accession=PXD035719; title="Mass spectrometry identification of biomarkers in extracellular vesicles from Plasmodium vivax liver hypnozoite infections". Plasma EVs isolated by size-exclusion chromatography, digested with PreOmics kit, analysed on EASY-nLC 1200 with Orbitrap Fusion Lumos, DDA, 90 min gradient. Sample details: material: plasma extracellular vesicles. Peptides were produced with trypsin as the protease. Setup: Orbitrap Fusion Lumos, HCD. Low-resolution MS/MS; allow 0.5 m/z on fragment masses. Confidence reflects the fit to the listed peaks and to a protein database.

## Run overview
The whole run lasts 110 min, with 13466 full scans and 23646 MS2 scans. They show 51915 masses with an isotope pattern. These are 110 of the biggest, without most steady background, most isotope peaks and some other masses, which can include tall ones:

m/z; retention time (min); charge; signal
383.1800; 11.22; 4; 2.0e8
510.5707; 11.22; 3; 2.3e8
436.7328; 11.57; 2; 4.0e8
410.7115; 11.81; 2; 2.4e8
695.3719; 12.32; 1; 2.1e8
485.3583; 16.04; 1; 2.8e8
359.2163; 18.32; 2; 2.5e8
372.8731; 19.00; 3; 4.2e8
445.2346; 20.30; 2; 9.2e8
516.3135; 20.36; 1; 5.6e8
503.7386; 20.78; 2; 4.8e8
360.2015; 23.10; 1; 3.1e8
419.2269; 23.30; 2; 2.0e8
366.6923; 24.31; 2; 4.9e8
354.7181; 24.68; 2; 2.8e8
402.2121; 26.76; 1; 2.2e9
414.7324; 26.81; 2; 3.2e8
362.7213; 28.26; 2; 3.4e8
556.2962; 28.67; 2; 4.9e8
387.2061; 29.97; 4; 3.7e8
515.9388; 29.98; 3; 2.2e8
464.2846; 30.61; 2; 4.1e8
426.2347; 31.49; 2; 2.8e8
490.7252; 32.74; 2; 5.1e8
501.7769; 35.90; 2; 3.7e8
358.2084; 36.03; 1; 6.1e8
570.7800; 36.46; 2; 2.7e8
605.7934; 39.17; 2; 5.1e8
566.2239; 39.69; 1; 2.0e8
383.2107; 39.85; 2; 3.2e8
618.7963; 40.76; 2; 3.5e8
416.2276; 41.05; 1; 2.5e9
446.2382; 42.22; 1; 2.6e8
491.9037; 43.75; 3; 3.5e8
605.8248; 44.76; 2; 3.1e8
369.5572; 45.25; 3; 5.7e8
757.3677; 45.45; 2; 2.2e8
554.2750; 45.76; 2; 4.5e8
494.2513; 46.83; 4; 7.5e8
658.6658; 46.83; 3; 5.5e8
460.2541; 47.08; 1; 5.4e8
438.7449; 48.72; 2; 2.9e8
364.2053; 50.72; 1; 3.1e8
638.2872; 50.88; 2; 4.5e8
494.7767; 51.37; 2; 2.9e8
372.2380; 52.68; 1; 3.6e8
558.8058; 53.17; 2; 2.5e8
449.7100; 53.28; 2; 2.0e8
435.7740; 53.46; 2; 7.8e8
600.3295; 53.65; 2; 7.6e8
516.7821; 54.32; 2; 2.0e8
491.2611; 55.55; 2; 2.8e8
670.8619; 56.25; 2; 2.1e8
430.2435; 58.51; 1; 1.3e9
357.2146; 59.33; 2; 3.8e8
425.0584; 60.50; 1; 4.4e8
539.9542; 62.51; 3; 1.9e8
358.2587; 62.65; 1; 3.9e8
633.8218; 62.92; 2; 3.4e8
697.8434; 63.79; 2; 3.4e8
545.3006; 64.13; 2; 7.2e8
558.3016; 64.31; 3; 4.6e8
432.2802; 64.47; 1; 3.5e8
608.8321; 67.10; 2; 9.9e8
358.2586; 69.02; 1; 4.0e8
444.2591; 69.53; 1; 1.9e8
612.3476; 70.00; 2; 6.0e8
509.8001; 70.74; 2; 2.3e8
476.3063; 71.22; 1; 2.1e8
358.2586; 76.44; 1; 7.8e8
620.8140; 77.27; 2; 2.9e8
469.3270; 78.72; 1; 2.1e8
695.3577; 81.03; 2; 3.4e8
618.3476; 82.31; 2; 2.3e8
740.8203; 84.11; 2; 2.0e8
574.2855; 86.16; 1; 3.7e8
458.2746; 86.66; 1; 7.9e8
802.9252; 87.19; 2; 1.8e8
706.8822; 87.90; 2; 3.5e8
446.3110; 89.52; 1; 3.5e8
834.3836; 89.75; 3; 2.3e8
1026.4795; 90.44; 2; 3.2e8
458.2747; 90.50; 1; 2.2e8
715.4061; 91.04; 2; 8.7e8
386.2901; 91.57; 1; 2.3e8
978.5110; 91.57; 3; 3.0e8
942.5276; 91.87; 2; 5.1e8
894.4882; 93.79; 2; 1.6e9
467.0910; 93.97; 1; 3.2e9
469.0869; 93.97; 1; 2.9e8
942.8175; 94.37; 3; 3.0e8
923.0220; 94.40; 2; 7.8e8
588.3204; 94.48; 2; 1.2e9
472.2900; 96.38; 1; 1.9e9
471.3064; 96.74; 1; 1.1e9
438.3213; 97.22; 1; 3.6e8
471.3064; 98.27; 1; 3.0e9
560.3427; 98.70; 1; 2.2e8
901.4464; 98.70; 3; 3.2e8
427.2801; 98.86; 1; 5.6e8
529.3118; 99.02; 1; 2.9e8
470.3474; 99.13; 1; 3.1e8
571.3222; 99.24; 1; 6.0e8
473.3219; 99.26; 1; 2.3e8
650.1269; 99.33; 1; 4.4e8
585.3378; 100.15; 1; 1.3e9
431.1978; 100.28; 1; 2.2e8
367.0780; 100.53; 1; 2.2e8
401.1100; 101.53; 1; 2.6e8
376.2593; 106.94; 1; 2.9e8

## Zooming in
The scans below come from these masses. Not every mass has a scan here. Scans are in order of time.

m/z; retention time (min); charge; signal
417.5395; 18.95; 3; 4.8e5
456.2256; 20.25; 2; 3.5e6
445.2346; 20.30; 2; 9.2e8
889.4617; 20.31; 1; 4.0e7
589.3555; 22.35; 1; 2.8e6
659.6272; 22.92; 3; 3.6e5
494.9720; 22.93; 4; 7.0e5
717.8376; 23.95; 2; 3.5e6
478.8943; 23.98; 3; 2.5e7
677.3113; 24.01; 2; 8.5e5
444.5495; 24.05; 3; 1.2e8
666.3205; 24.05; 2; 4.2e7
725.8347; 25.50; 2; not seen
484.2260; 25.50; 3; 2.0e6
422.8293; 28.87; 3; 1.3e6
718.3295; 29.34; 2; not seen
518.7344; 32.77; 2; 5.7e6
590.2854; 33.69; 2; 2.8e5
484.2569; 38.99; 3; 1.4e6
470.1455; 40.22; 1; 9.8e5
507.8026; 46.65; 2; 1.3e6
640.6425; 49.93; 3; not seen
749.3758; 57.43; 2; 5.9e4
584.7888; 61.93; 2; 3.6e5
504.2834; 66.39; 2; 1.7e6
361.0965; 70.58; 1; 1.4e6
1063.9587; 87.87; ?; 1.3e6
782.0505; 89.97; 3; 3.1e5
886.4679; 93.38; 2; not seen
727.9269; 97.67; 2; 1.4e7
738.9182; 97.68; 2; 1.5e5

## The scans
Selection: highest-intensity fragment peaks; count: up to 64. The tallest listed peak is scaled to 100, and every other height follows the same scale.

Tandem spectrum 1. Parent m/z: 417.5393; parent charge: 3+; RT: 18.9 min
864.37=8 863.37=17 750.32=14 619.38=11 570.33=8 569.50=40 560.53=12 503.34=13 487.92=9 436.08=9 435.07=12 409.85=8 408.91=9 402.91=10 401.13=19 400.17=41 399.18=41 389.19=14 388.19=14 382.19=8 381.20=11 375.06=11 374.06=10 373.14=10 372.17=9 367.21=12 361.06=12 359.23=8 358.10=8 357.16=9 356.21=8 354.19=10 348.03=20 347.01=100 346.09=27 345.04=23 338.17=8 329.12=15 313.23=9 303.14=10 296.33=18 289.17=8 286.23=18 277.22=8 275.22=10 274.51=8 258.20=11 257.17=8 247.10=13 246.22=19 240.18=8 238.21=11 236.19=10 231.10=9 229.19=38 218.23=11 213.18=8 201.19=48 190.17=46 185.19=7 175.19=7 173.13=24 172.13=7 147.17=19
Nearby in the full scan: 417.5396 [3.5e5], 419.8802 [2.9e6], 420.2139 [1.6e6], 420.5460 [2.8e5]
Ions assigned:
y9^2: 569.50
y1: 147.17
b7: 863.37
y3: 388.19
y4: 503.34
y2-NH3: 258.20
b5: 619.38
b6^2: 375.06
y2: 275.22
y8^2: 487.92
y2-H2O: 257.17
b2: 277.22
b7 13C: 864.37
Top hit: LM(+31.99)RDAEDLQK
Confidence: highly likely, 90%

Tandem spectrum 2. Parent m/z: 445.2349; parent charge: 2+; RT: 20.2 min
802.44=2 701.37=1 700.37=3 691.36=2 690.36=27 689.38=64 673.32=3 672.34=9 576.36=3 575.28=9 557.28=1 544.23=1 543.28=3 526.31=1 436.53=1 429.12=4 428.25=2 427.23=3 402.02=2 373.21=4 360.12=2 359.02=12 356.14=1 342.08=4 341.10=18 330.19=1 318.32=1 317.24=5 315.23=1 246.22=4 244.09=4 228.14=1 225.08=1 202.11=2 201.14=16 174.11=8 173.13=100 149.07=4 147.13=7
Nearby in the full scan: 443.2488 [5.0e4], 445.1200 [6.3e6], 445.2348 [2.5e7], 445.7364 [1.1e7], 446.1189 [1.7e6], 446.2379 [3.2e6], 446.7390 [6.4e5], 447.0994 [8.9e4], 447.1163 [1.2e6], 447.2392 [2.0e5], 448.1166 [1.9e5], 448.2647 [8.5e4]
Ions assigned:
a2: 173.13
y6: 689.38
y6 13C: 690.36
b2: 201.14
y5: 575.28
y6-NH3: 672.34
y1: 147.13
y3: 317.24
y2: 246.22
b4-NH3: 427.23
y5 13C: 576.36
y6-NH3 13C: 673.32
b3: 315.23
Top hit: SLNEEAVK
Confidence: almost certain, 99%

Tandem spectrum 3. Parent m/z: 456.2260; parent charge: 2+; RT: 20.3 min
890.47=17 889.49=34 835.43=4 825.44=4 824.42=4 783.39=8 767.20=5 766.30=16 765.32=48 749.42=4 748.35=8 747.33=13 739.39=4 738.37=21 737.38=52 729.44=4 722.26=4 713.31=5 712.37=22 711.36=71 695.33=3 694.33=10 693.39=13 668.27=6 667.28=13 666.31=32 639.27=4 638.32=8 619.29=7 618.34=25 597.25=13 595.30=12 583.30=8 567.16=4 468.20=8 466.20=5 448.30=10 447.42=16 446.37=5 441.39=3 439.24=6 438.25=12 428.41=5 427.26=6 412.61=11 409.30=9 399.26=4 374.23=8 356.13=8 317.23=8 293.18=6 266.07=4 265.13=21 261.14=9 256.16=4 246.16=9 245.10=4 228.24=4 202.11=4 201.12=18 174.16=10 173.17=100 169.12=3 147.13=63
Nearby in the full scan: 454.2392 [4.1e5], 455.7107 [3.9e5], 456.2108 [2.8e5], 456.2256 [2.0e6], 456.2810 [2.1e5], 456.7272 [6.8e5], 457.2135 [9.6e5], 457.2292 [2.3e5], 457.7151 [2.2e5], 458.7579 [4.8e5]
Compared with scan 2, this peptide measures about 21.98 Da heavier. Shared peaks include that scan's b2, y1, y2 and y3. Moved by the same mass: scan 2's y5 to 597.25, y6 to 711.36.
Ions assigned:
a2: 173.17
y6: 711.36
y1: 147.13
a7: 737.38
b7: 765.32
b6: 666.31
y6 13C: 712.37
b2: 201.12
b7 13C: 766.30
p-H2O^2: 447.42
b6 13C: 667.28
y6-H2O: 693.39
b7-H2O: 747.33
y5: 597.25
b5: 595.30
y2: 246.16
y4: 468.20
a6: 638.32
y3: 317.23
b4-NH3: 427.26
y7: 824.42
y2-H2O: 228.24
Top hit: SLNEEAVK + a sodium ion in place of a proton (+21.982 Da) (site open)
Confidence: highly likely, 90%

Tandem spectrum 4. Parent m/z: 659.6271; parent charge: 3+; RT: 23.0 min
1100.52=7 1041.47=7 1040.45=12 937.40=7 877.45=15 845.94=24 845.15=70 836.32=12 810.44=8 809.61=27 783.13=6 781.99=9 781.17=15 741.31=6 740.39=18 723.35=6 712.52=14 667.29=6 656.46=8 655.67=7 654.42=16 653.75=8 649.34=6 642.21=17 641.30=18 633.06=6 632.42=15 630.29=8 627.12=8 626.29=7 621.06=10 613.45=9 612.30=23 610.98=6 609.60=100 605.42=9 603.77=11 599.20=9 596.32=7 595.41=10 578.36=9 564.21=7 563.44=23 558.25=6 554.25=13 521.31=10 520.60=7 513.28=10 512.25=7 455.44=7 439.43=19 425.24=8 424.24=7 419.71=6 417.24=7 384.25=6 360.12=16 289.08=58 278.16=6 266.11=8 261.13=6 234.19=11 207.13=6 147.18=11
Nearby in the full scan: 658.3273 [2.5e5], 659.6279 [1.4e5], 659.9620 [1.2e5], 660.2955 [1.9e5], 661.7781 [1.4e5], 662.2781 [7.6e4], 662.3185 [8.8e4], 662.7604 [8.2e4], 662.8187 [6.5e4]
Ions assigned:
y17^3: 609.60
y16^2: 845.15
b2: 289.08
y15^2: 809.61
y6: 612.30
y8^2: 439.43
y7: 740.39
b3: 360.12
y8: 877.45
y14^2: 781.17
y13^2: 712.52
b5: 554.25
y9: 1040.45
y2: 234.19
y1: 147.18
y6 13C: 613.45
y11^2: 599.20
b9: 937.40
b4: 417.24
y9 13C: 1041.47
b10: 1100.52
y7 13C: 741.31
a2: 261.13
b6: 667.29
b6-H2O: 649.34
y7-NH3: 723.35
b8^2: 419.71
Top hit: C(+47.98)HAGHLNGVYHQGGTYSK
Confidence: highly likely, 85%

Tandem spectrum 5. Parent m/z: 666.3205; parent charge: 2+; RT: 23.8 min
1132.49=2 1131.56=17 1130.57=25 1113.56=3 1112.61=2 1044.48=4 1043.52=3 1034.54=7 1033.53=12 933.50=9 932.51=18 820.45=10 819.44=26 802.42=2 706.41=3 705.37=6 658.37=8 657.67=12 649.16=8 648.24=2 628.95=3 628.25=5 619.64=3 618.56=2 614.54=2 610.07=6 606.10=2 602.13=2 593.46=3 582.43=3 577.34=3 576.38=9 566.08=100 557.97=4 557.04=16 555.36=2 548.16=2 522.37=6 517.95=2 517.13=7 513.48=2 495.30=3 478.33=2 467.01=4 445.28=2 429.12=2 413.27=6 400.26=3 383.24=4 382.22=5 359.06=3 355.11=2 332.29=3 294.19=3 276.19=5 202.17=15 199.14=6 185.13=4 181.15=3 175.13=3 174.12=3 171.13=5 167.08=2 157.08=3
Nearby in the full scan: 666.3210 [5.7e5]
Ions assigned:
y9^2: 566.08
y6: 819.44
y9: 1130.57
y7: 932.51
y9 13C: 1131.56
y9-H2O^2: 557.04
b2: 202.17
p-H2O^2: 657.67
y8: 1033.53
y6 13C: 820.45
y7 13C: 933.50
y4: 576.38
y8 13C: 1034.54
y5: 705.37
y3: 413.27
y2: 276.19
b4-H2O: 382.22
b2-NH3: 185.13
y1-H2O: 157.08
b5-H2O: 495.30
y1: 175.13
y5 13C: 706.41
a2: 174.12
y4 13C: 577.34
b4: 400.26
y9-NH3: 1113.56
y9-H2O: 1112.61
y6-NH3: 802.42
Top hit: SNPTLNEYHTR
Confidence: almost certain, 99%

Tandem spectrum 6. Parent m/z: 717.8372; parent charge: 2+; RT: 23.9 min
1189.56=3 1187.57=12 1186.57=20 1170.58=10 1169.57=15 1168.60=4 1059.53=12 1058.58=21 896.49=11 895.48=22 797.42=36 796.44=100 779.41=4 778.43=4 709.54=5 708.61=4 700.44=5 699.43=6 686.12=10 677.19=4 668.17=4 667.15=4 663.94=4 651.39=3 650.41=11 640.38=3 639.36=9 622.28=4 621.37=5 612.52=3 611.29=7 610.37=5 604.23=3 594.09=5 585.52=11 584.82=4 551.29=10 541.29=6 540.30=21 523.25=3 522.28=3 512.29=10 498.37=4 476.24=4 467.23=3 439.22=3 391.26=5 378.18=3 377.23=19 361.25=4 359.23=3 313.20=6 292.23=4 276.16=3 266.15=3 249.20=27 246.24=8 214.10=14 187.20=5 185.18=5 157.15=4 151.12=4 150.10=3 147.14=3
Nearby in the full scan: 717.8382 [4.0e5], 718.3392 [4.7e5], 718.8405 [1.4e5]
Ions assigned:
y7: 796.44
y7 13C: 797.42
b2: 249.20
y8: 895.48
y9: 1058.58
b4: 540.30
y10: 1186.57
b3: 377.23
y10-NH3: 1169.57
y9 13C: 1059.53
y10 13C: 1187.57
y8 13C: 896.49
y10-NH3 13C: 1170.58
a4: 512.29
b5: 639.36
y2: 246.24
a5: 611.29
y6: 699.43
b4 13C: 541.29
b5-H2O: 621.37
y7-NH3: 779.41
y4: 498.37
y3: 361.25
y7-H2O: 778.43
y10-H2O: 1168.60
b4-H2O: 522.28
y1: 147.14
b5 13C: 640.38
b3-H2O: 359.23
b3 13C: 378.18
b10: 1189.56
Top hit: TM(+15.99)QYVPNSHDVK
Confidence: almost certain, 99%

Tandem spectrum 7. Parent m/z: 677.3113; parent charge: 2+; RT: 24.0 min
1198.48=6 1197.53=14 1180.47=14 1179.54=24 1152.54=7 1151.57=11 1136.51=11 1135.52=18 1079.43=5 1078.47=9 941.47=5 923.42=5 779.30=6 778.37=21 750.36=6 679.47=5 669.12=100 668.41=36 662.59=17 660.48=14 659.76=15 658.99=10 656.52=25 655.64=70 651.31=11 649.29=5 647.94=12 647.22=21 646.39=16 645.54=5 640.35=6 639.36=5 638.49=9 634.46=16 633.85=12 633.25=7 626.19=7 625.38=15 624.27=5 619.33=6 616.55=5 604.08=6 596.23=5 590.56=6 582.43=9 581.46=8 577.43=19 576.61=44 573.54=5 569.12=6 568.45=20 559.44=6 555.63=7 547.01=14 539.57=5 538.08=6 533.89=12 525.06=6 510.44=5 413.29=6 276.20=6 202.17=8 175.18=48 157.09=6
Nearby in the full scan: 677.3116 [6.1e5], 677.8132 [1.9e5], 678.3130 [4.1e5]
Relative to scan 5, the neutral mass is about 21.98 Da heavier. Shared peaks include that scan's b2, y1, y2 and y3.
Ions assigned:
y1: 175.18
y4 or y9^2: 576.61
p-H2O^2: 668.41
b10: 1179.54
b7: 778.37
y9-NH3: 1135.52
b10 13C: 1180.47
y10^2: 633.85
a10: 1151.57
y9-NH3 13C: 1136.51
b9: 1078.47
b2: 202.17
y4-NH3: 559.44
a7: 750.36
y2: 276.20
y1-H2O: 157.09
b7 13C: 779.30
y3: 413.29
b9 13C: 1079.43
b8-H2O: 923.42
b8: 941.47
Top hit: SNPTLNEYHTR and a sodium ion in place of a proton (+21.982 Da), position not fixed by the fragments
Confidence: highly likely, 90%

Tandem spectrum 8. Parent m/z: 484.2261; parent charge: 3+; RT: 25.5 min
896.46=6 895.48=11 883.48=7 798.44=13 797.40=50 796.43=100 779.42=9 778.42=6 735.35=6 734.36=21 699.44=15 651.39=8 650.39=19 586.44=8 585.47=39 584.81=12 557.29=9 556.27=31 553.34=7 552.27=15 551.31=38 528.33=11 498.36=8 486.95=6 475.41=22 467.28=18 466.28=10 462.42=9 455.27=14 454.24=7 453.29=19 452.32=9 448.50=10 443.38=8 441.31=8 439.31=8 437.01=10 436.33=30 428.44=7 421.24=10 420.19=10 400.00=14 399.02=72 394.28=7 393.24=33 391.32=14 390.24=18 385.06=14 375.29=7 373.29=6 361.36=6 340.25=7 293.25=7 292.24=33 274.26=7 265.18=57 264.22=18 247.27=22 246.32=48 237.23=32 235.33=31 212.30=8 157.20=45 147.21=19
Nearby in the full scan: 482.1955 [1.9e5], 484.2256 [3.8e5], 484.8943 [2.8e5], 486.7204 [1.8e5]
Against scan 6, the neutral mass is about 16.00 Da heavier. Recurring here: that scan's y1, y2, y3, y4, y6, y7 and y8. Moved by the same mass: that scan's b2 to 265.18, b3 to 393.24, b4 to 556.27.
Ions assigned:
y7: 796.43
y7^2: 399.02
b2: 265.18
y7 13C: 797.40
y2: 246.32
y5: 585.47
b3: 393.24
a2: 237.23
b4: 556.27
b6-H2O: 734.36
y1: 147.21
y6: 699.44
y8: 895.48
a4: 528.33
y8^2: 448.50
b4 13C: 557.29
y7-NH3: 779.42
y5 13C: 586.44
y4: 498.36
b3 13C: 394.28
b3-H2O: 375.29
y8 13C: 896.46
y3: 361.36
y7-H2O: 778.42
Top hit: TM(+31.99)QYVPNSHDVK
Confidence: highly likely, 90%

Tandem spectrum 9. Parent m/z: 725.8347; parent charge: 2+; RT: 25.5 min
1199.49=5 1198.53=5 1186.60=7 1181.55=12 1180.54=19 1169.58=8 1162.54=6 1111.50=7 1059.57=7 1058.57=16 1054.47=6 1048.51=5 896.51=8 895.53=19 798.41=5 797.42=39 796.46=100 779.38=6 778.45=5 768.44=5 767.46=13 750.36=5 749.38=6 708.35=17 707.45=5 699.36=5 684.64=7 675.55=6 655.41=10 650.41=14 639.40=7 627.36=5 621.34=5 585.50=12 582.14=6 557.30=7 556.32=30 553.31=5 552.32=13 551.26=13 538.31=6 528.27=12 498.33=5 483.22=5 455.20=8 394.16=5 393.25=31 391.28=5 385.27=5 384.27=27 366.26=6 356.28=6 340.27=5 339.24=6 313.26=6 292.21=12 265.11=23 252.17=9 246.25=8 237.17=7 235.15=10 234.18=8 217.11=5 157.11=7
Same neutral mass as scan 8, at another charge and at about the same time. Shared peaks include that scan's b3, b4, y2, y4, y5, y6, y7 and y8.
Ions assigned:
y7: 796.46
y7 13C: 797.42
b3: 393.25
b4: 556.32
b2: 265.11
y8: 895.53
y9: 1058.57
y5: 585.50
a4: 528.27
b5: 655.41
y2: 246.25
y10-NH3: 1169.58
y8 13C: 896.51
y10: 1186.60
a2: 237.17
b4 13C: 557.30
y9 13C: 1059.57
y7-NH3: 779.38
y11^2: 675.55
b4-H2O: 538.31
b3 13C: 394.16
y7-H2O: 778.45
y6: 699.36
y4: 498.33
a5: 627.36
Top hit: TM(+31.99)QYVPNSHDVK
Confidence: highly likely, 90%

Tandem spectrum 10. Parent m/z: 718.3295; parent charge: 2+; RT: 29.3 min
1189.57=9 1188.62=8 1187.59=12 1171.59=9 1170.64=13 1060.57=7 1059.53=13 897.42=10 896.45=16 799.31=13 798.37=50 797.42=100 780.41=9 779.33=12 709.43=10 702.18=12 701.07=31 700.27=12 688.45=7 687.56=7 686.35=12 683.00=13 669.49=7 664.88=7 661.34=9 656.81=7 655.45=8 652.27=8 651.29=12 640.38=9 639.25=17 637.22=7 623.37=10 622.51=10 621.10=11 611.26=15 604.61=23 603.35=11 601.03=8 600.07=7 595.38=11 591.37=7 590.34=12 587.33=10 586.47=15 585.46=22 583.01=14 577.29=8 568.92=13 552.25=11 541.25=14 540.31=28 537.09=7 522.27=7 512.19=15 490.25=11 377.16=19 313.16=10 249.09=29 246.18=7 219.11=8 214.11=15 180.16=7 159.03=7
Compared with scan 6, the neutral mass is about 0.98 Da heavier. The peaks in common include that scan's b2, b3, b4, b5 and y2.
Ions assigned:
y7: 797.42
y7 13C: 798.37
b2: 249.09
b4: 540.31
y5 or y10-H2O^2: 585.46
b3: 377.16
b5: 639.25
y8: 896.45
a4: 512.19
a5: 611.26
y9: 1059.53
y10: 1187.59
y6: 700.27
y8 13C: 897.42
p-H2O^2: 709.43
b5 13C: 640.38
y10 13C: 1188.62
b4-H2O: 522.27
y2: 246.18
y9 13C: 1060.57
Top hit: TM(+15.99)QYVPN(+0.98)SHDVK
Confidence: highly likely, 85%

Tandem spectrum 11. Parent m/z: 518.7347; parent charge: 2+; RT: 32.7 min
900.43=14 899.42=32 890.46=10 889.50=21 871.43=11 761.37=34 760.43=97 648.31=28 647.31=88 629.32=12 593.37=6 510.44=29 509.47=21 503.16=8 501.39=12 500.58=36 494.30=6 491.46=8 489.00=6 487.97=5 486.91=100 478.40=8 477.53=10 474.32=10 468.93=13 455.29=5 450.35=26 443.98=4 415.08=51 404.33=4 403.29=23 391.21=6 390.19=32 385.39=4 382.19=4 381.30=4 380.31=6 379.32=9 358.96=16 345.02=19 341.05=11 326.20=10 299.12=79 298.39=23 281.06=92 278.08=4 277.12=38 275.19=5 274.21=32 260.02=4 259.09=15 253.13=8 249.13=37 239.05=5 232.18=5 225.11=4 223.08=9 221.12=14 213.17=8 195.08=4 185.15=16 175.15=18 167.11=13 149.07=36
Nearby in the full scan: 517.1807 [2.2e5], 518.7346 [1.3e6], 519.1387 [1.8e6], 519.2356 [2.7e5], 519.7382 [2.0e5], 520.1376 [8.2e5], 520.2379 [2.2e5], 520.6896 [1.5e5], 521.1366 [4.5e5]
Ions assigned:
y6: 760.43
y5: 647.31
b2: 277.12
a2: 249.13
y6 13C: 761.37
y2: 274.21
b3: 390.19
y5 13C: 648.31
y3: 403.29
y7: 889.50
y1: 175.15
b2-H2O: 259.09
y5-H2O: 629.32
y7-H2O: 871.43
y7 13C: 890.46
b3 13C: 391.21
y3 13C: 404.33
y3-H2O: 385.39
Top hit: M(+15.99)ELEDEVR
Confidence: almost certain, 99%

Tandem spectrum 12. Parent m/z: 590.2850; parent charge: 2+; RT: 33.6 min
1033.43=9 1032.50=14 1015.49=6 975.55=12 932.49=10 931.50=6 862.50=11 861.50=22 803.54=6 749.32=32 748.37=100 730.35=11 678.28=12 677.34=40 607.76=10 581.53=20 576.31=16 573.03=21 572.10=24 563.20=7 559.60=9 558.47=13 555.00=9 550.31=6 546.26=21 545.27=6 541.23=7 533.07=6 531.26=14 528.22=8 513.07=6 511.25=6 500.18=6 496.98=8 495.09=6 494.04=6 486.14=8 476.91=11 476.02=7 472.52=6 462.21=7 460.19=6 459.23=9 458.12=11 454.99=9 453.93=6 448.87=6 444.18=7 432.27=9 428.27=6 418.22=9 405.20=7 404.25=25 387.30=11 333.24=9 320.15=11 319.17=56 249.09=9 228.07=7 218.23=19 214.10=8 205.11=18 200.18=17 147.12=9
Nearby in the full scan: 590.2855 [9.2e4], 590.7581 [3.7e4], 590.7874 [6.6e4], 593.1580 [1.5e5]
Ions assigned:
y7: 748.37
b3: 319.17
y6: 677.34
y7 13C: 749.32
a4: 404.25
y8: 861.50
p-H2O^2: 581.53
y2: 218.23
b2: 205.11
y2-H2O: 200.18
y5: 576.31
y10: 1032.50
y6 13C: 678.28
y9: 975.55
y7-H2O: 730.35
y8 13C: 862.50
b4: 432.27
y1: 147.12
y3: 333.24
y4: 462.21
y4-H2O: 444.18
Top hit: FGNIATNEDAK
Confidence: almost certain, 99%

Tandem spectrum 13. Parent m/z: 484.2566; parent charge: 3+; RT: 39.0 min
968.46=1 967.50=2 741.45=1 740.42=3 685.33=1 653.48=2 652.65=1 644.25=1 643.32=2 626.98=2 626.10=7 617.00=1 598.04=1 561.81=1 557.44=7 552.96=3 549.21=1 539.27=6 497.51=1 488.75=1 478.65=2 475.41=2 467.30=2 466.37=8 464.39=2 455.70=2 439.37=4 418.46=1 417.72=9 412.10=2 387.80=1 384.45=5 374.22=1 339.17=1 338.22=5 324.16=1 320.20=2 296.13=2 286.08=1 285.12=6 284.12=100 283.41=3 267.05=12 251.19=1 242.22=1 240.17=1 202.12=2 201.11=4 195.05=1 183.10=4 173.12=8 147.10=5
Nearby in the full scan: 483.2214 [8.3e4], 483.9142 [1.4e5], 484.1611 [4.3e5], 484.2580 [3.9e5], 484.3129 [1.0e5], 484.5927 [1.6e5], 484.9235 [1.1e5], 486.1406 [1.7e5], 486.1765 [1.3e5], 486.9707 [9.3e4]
Ions assigned:
y7^3: 267.05
y10^3: 417.72
a2: 173.12
y10^2: 626.10
y9^2: 557.44
b9^2: 539.27
y1: 147.10
b3: 338.22
b2: 201.11
b2-H2O: 183.10
Top hit: SLHWQRPGDVQK
Confidence: almost certain, 99%

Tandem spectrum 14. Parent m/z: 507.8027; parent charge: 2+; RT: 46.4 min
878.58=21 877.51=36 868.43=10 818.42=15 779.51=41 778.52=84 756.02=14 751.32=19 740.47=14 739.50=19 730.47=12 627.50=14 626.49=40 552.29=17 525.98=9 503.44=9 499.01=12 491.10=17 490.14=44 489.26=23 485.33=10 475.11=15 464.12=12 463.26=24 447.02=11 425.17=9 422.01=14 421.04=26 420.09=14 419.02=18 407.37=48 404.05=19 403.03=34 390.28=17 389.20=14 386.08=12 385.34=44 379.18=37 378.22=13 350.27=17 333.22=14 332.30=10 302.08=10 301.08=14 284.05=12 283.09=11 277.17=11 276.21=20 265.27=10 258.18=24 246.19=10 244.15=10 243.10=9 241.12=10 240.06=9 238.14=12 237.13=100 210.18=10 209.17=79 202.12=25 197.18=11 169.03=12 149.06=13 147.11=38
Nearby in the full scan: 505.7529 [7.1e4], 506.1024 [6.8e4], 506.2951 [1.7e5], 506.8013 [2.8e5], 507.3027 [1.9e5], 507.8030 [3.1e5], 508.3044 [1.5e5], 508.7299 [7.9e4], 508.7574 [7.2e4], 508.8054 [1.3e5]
Ions assigned:
b2: 237.13
y6: 778.52
a2: 209.17
y6 13C: 779.51
b5: 626.49
y1: 147.11
y7: 877.51
y2-H2O: 258.18
b4: 463.26
y7 13C: 878.58
y2: 276.21
b6: 739.50
y4: 552.29
b3: 350.27
y5^2 or b3-NH3: 333.22
y3: 389.20
b5 13C: 627.50
p-H2O^2: 499.01
b7: 868.43
b3-H2O: 332.30
Top hit: HVLIYIEK
Confidence: almost certain, 99%

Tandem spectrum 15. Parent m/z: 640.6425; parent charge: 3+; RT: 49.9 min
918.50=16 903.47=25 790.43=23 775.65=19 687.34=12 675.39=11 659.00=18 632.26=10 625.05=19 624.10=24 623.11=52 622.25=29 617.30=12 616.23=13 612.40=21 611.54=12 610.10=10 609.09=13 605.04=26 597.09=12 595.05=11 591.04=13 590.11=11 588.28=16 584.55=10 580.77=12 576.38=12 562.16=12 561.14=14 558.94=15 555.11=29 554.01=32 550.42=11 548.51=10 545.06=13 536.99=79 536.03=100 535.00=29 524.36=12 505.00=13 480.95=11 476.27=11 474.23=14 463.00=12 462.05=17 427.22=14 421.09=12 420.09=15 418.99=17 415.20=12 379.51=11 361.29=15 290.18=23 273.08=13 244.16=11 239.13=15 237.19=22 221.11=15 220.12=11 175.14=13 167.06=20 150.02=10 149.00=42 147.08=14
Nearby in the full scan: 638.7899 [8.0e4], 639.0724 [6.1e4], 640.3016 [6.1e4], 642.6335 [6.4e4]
Ions assigned:
b11^2: 623.11
y7: 790.43
b5: 588.28
y8: 918.50
y3: 361.29
y4: 474.23
y1: 175.14
b6: 687.34
y6: 675.39
Top hit: PSQM(+15.99)QVTDVQDNSISVR
Confidence: highly likely, 85%

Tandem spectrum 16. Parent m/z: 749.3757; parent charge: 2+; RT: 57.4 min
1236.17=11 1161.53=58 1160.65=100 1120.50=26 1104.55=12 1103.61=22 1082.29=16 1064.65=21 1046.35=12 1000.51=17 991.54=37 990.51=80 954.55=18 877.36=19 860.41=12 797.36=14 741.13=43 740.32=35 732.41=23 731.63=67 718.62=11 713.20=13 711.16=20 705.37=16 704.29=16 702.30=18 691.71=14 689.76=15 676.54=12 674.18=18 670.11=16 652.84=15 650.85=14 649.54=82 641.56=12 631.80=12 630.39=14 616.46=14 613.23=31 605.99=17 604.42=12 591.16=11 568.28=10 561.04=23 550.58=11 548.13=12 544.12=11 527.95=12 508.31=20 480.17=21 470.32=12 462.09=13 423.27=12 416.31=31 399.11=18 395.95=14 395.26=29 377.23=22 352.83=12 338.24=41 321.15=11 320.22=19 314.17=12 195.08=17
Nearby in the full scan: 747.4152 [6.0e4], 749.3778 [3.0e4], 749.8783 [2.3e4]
Ions assigned:
y11: 1160.65
y12^2: 649.54
y9: 990.51
y11 13C: 1161.53
b3: 338.24
y9 13C: 991.54
p-H2O^2: 740.32
y4: 416.31
b4: 395.26
y10: 1103.61
b4-H2O: 377.23
b10-H2O: 1064.65
b5: 508.31
y8: 877.36
b3-H2O: 320.22
b9: 954.55
y8-NH3: 860.41
y10 13C: 1104.55
Top hit: EAHGILEGFQPSGR
Confidence: almost certain, 99%

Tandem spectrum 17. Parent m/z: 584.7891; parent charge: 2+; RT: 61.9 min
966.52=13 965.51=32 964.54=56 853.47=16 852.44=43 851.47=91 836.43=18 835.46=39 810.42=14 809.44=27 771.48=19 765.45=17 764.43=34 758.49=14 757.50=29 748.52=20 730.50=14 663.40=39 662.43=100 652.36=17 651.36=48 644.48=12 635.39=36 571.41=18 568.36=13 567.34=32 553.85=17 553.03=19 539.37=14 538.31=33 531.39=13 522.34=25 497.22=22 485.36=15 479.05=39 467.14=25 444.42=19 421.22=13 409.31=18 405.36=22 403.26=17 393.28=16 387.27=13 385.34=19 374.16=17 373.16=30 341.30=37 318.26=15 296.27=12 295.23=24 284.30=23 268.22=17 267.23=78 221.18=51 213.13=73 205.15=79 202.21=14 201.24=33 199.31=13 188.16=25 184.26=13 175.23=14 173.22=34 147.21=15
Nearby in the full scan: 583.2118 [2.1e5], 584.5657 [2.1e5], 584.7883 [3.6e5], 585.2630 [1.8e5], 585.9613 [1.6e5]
Ions assigned:
y7: 851.47
b2: 205.15
y8: 964.54
y5: 651.36
y7 13C: 852.44
y6: 764.43
y4: 538.31
y8 13C: 965.51
b4: 405.36
y3: 409.31
y6 13C: 765.45
y5 13C: 652.36
b3: 318.26
y1: 175.23
y4 13C: 539.37
b4-H2O: 387.27
Top hit: GM(+15.99)ISLLEAM(+31.99)R
Confidence: highly likely, 90%

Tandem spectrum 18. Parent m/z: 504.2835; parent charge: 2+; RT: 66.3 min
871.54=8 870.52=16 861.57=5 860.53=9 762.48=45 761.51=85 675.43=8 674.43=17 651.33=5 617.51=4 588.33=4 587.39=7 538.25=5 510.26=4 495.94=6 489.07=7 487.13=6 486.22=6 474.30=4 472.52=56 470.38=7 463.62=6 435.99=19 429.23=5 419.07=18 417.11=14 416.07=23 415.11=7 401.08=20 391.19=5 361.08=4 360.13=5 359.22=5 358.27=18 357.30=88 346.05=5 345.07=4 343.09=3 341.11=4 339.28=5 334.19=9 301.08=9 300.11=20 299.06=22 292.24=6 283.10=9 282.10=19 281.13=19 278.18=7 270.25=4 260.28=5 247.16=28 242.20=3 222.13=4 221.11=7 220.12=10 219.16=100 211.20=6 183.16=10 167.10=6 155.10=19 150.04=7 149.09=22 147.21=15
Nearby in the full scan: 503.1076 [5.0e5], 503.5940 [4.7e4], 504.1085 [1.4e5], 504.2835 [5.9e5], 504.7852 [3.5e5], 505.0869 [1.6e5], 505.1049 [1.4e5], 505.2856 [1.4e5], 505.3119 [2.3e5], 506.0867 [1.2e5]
Ions assigned:
a2: 219.16
y3: 357.30
y7: 761.51
y7 13C: 762.48
b2: 247.16
y3 13C: 358.27
y6: 674.43
y1: 147.21
y8: 860.53
b3: 334.19
y6 13C: 675.43
y4: 470.38
y3-H2O: 339.28
b6: 651.33
y2: 260.28
b4: 391.19
b5: 538.25
y5: 617.51
a5: 510.26
y2-H2O: 242.20
Top hit: M(+15.99)VSGFIPLK
Confidence: almost certain, 99%

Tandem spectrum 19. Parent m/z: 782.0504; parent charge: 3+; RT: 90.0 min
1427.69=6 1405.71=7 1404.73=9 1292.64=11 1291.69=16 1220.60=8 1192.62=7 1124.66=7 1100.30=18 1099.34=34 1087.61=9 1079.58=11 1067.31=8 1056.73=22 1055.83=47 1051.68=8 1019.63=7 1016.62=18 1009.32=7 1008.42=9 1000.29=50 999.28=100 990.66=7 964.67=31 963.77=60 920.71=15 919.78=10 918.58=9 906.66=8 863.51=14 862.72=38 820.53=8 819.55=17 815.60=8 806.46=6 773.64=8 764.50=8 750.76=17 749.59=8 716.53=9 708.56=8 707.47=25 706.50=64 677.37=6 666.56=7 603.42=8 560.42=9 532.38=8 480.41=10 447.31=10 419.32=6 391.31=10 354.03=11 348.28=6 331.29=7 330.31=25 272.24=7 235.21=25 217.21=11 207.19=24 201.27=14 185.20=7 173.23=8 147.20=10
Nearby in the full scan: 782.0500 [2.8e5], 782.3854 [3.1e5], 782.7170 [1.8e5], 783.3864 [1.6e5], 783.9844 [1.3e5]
Ions assigned:
y17^2: 999.28
y6: 706.50
y16^2: 963.77
y18^2: 1055.83
y14^2: 862.72
y19^2: 1099.34
y6 13C: 707.47
b2: 235.21
b3-H2O: 330.31
a2: 207.19
y9-NH3: 1016.62
y7: 819.55
y11: 1291.69
y6^2: 354.03
b2-H2O: 217.21
y11 13C: 1292.64
a4: 391.31
y4: 480.41
y1: 147.20
y12: 1404.73
y8: 918.58
y7 13C: 820.53
b6-H2O: 603.42
y12 13C: 1405.71
y17^3: 666.56
b3: 348.28
b4: 419.32
Top hit: FSIASDYRLEEDVLPEM(+31.99)GIK
Confidence: highly likely, 90%

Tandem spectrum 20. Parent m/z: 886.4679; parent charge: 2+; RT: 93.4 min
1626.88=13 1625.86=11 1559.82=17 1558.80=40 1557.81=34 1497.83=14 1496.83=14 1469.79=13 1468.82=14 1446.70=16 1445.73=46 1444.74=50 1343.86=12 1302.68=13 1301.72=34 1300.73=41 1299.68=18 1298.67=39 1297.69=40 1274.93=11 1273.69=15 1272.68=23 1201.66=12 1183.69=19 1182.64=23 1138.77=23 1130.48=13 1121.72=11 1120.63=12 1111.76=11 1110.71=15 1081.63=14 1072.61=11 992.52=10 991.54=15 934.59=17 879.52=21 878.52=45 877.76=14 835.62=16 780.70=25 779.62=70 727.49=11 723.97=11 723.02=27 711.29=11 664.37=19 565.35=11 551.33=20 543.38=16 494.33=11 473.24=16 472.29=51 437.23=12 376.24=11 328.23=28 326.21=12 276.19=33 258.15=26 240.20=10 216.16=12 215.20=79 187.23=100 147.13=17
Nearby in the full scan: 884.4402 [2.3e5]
Ions assigned: none
Top hit: not identified

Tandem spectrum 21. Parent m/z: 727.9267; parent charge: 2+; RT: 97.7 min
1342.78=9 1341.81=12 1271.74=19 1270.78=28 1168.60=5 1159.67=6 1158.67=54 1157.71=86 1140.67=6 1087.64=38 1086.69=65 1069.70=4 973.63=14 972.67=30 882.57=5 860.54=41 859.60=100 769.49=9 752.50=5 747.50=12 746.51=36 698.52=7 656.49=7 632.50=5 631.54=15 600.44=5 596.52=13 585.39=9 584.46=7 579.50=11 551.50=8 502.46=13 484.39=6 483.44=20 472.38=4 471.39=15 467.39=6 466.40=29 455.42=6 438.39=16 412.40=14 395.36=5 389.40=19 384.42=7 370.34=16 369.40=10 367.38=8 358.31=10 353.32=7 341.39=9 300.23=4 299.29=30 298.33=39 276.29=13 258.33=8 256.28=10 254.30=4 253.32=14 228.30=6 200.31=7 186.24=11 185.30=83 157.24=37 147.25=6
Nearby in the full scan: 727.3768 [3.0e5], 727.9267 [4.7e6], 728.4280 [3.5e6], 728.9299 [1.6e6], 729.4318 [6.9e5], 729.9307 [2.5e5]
Ions assigned:
y7: 859.60
y10: 1157.71
b2: 185.30
y9: 1086.69
y10 13C: 1158.67
y7 13C: 860.54
b3: 298.33
y9 13C: 1087.64
a2: 157.24
y6: 746.51
y8: 972.67
b5-NH3: 466.40
y11: 1270.78
b5: 483.44
y3: 389.40
y11 13C: 1271.74
y5: 631.54
y8 13C: 973.63
y2: 276.29
y4: 502.46
b6: 596.52
y12: 1341.81
y6 13C: 747.50
b6-NH3 or y10^2: 579.50
b4: 369.40
y12 13C: 1342.78
a4: 341.39
y2-H2O: 258.33
y1: 147.25
b5-NH3 13C: 467.39
a5: 455.42
y10-NH3: 1140.67
y5 13C: 632.50
y9-NH3: 1069.70
Top hit: IAIANIIDEIIEK
Confidence: almost certain, 99%

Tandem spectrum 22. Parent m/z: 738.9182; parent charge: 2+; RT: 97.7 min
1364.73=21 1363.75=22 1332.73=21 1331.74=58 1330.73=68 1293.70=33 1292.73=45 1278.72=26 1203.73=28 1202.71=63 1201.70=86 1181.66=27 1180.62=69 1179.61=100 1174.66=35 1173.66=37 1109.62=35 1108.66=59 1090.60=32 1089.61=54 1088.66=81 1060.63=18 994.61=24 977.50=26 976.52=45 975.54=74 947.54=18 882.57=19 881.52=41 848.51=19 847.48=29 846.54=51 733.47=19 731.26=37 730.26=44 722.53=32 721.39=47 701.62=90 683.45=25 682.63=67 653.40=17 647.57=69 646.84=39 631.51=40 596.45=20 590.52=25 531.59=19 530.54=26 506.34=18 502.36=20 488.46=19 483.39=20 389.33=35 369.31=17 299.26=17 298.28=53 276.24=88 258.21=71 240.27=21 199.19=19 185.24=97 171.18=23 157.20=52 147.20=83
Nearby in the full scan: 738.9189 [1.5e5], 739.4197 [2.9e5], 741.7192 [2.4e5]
Relative to scan 21, the neutral mass is about 21.98 Da heavier. Recurring here: scan 21's b4, b5, b6, y1, y2, y3, y4 and y5. Moved by the same mass: scan 21's y7 to 881.52, y8 to 994.61, y9 to 1108.66, y10 to 1179.61, y11 to 1292.73.
Ions assigned:
y10: 1179.61
b2: 185.24
y2: 276.24
b11: 1201.70
y1: 147.20
b10: 1088.66
b9: 975.54
y10 13C: 1180.62
b12: 1330.73
y12^2: 682.63
b11 13C: 1202.71
y9: 1108.66
b12 13C: 1331.74
b10 13C: 1089.61
b3: 298.28
a2: 157.20
b8: 846.54
b9 13C: 976.52
y11: 1292.73
p-H2O^2: 730.26
y7: 881.52
y5: 631.51
y11^2: 646.84
y3: 389.33
y9 13C: 1109.62
y11 13C: 1293.70
b8 13C: 847.48
y10^2: 590.52
y8: 994.61
y12: 1363.75
y12 13C: 1364.73
b6: 596.45
y4: 502.36
b5: 483.39
y7 13C: 882.57
a9: 947.54
a10: 1060.63
b4: 369.31
Top hit: IAIANIIDEIIEK + a sodium ion in place of a proton (+21.982 Da) (site open)
Confidence: highly likely, 90%

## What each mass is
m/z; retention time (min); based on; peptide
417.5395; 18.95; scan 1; LM(+31.99)RDAEDLQK
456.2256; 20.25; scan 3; SLNEEAVK with a sodium ion in place of a proton (+21.982 Da) (unlocalised)
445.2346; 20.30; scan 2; SLNEEAVK
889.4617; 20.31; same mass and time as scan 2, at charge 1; SLNEEAVK
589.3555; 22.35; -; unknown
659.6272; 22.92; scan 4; C(+47.98)HAGHLNGVYHQGGTYSK
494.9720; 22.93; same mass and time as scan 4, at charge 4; C(+47.98)HAGHLNGVYHQGGTYSK
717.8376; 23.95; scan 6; TM(+15.99)QYVPNSHDVK
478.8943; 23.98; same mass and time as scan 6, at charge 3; TM(+15.99)QYVPNSHDVK
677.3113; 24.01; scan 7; SNPTLNEYHTR, carrying a sodium ion in place of a proton (+21.982 Da) at an undetermined site
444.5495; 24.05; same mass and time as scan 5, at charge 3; SNPTLNEYHTR
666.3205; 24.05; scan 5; SNPTLNEYHTR
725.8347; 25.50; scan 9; TM(+31.99)QYVPNSHDVK
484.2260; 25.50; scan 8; TM(+31.99)QYVPNSHDVK
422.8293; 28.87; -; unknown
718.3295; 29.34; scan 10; TM(+15.99)QYVPN(+0.98)SHDVK
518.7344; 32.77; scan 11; M(+15.99)ELEDEVR
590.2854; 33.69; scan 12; FGNIATNEDAK
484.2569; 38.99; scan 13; SLHWQRPGDVQK
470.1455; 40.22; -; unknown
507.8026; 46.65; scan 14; HVLIYIEK
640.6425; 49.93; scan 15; PSQM(+15.99)QVTDVQDNSISVR
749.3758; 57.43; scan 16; EAHGILEGFQPSGR
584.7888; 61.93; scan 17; GM(+15.99)ISLLEAM(+31.99)R
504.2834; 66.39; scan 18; M(+15.99)VSGFIPLK
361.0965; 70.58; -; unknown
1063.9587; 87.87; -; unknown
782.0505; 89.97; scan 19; FSIASDYRLEEDVLPEM(+31.99)GIK
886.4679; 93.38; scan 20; unknown
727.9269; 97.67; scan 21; IAIANIIDEIIEK
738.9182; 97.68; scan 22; IAIANIIDEIIEK with a sodium ion in place of a proton (+21.982 Da); the site is not settled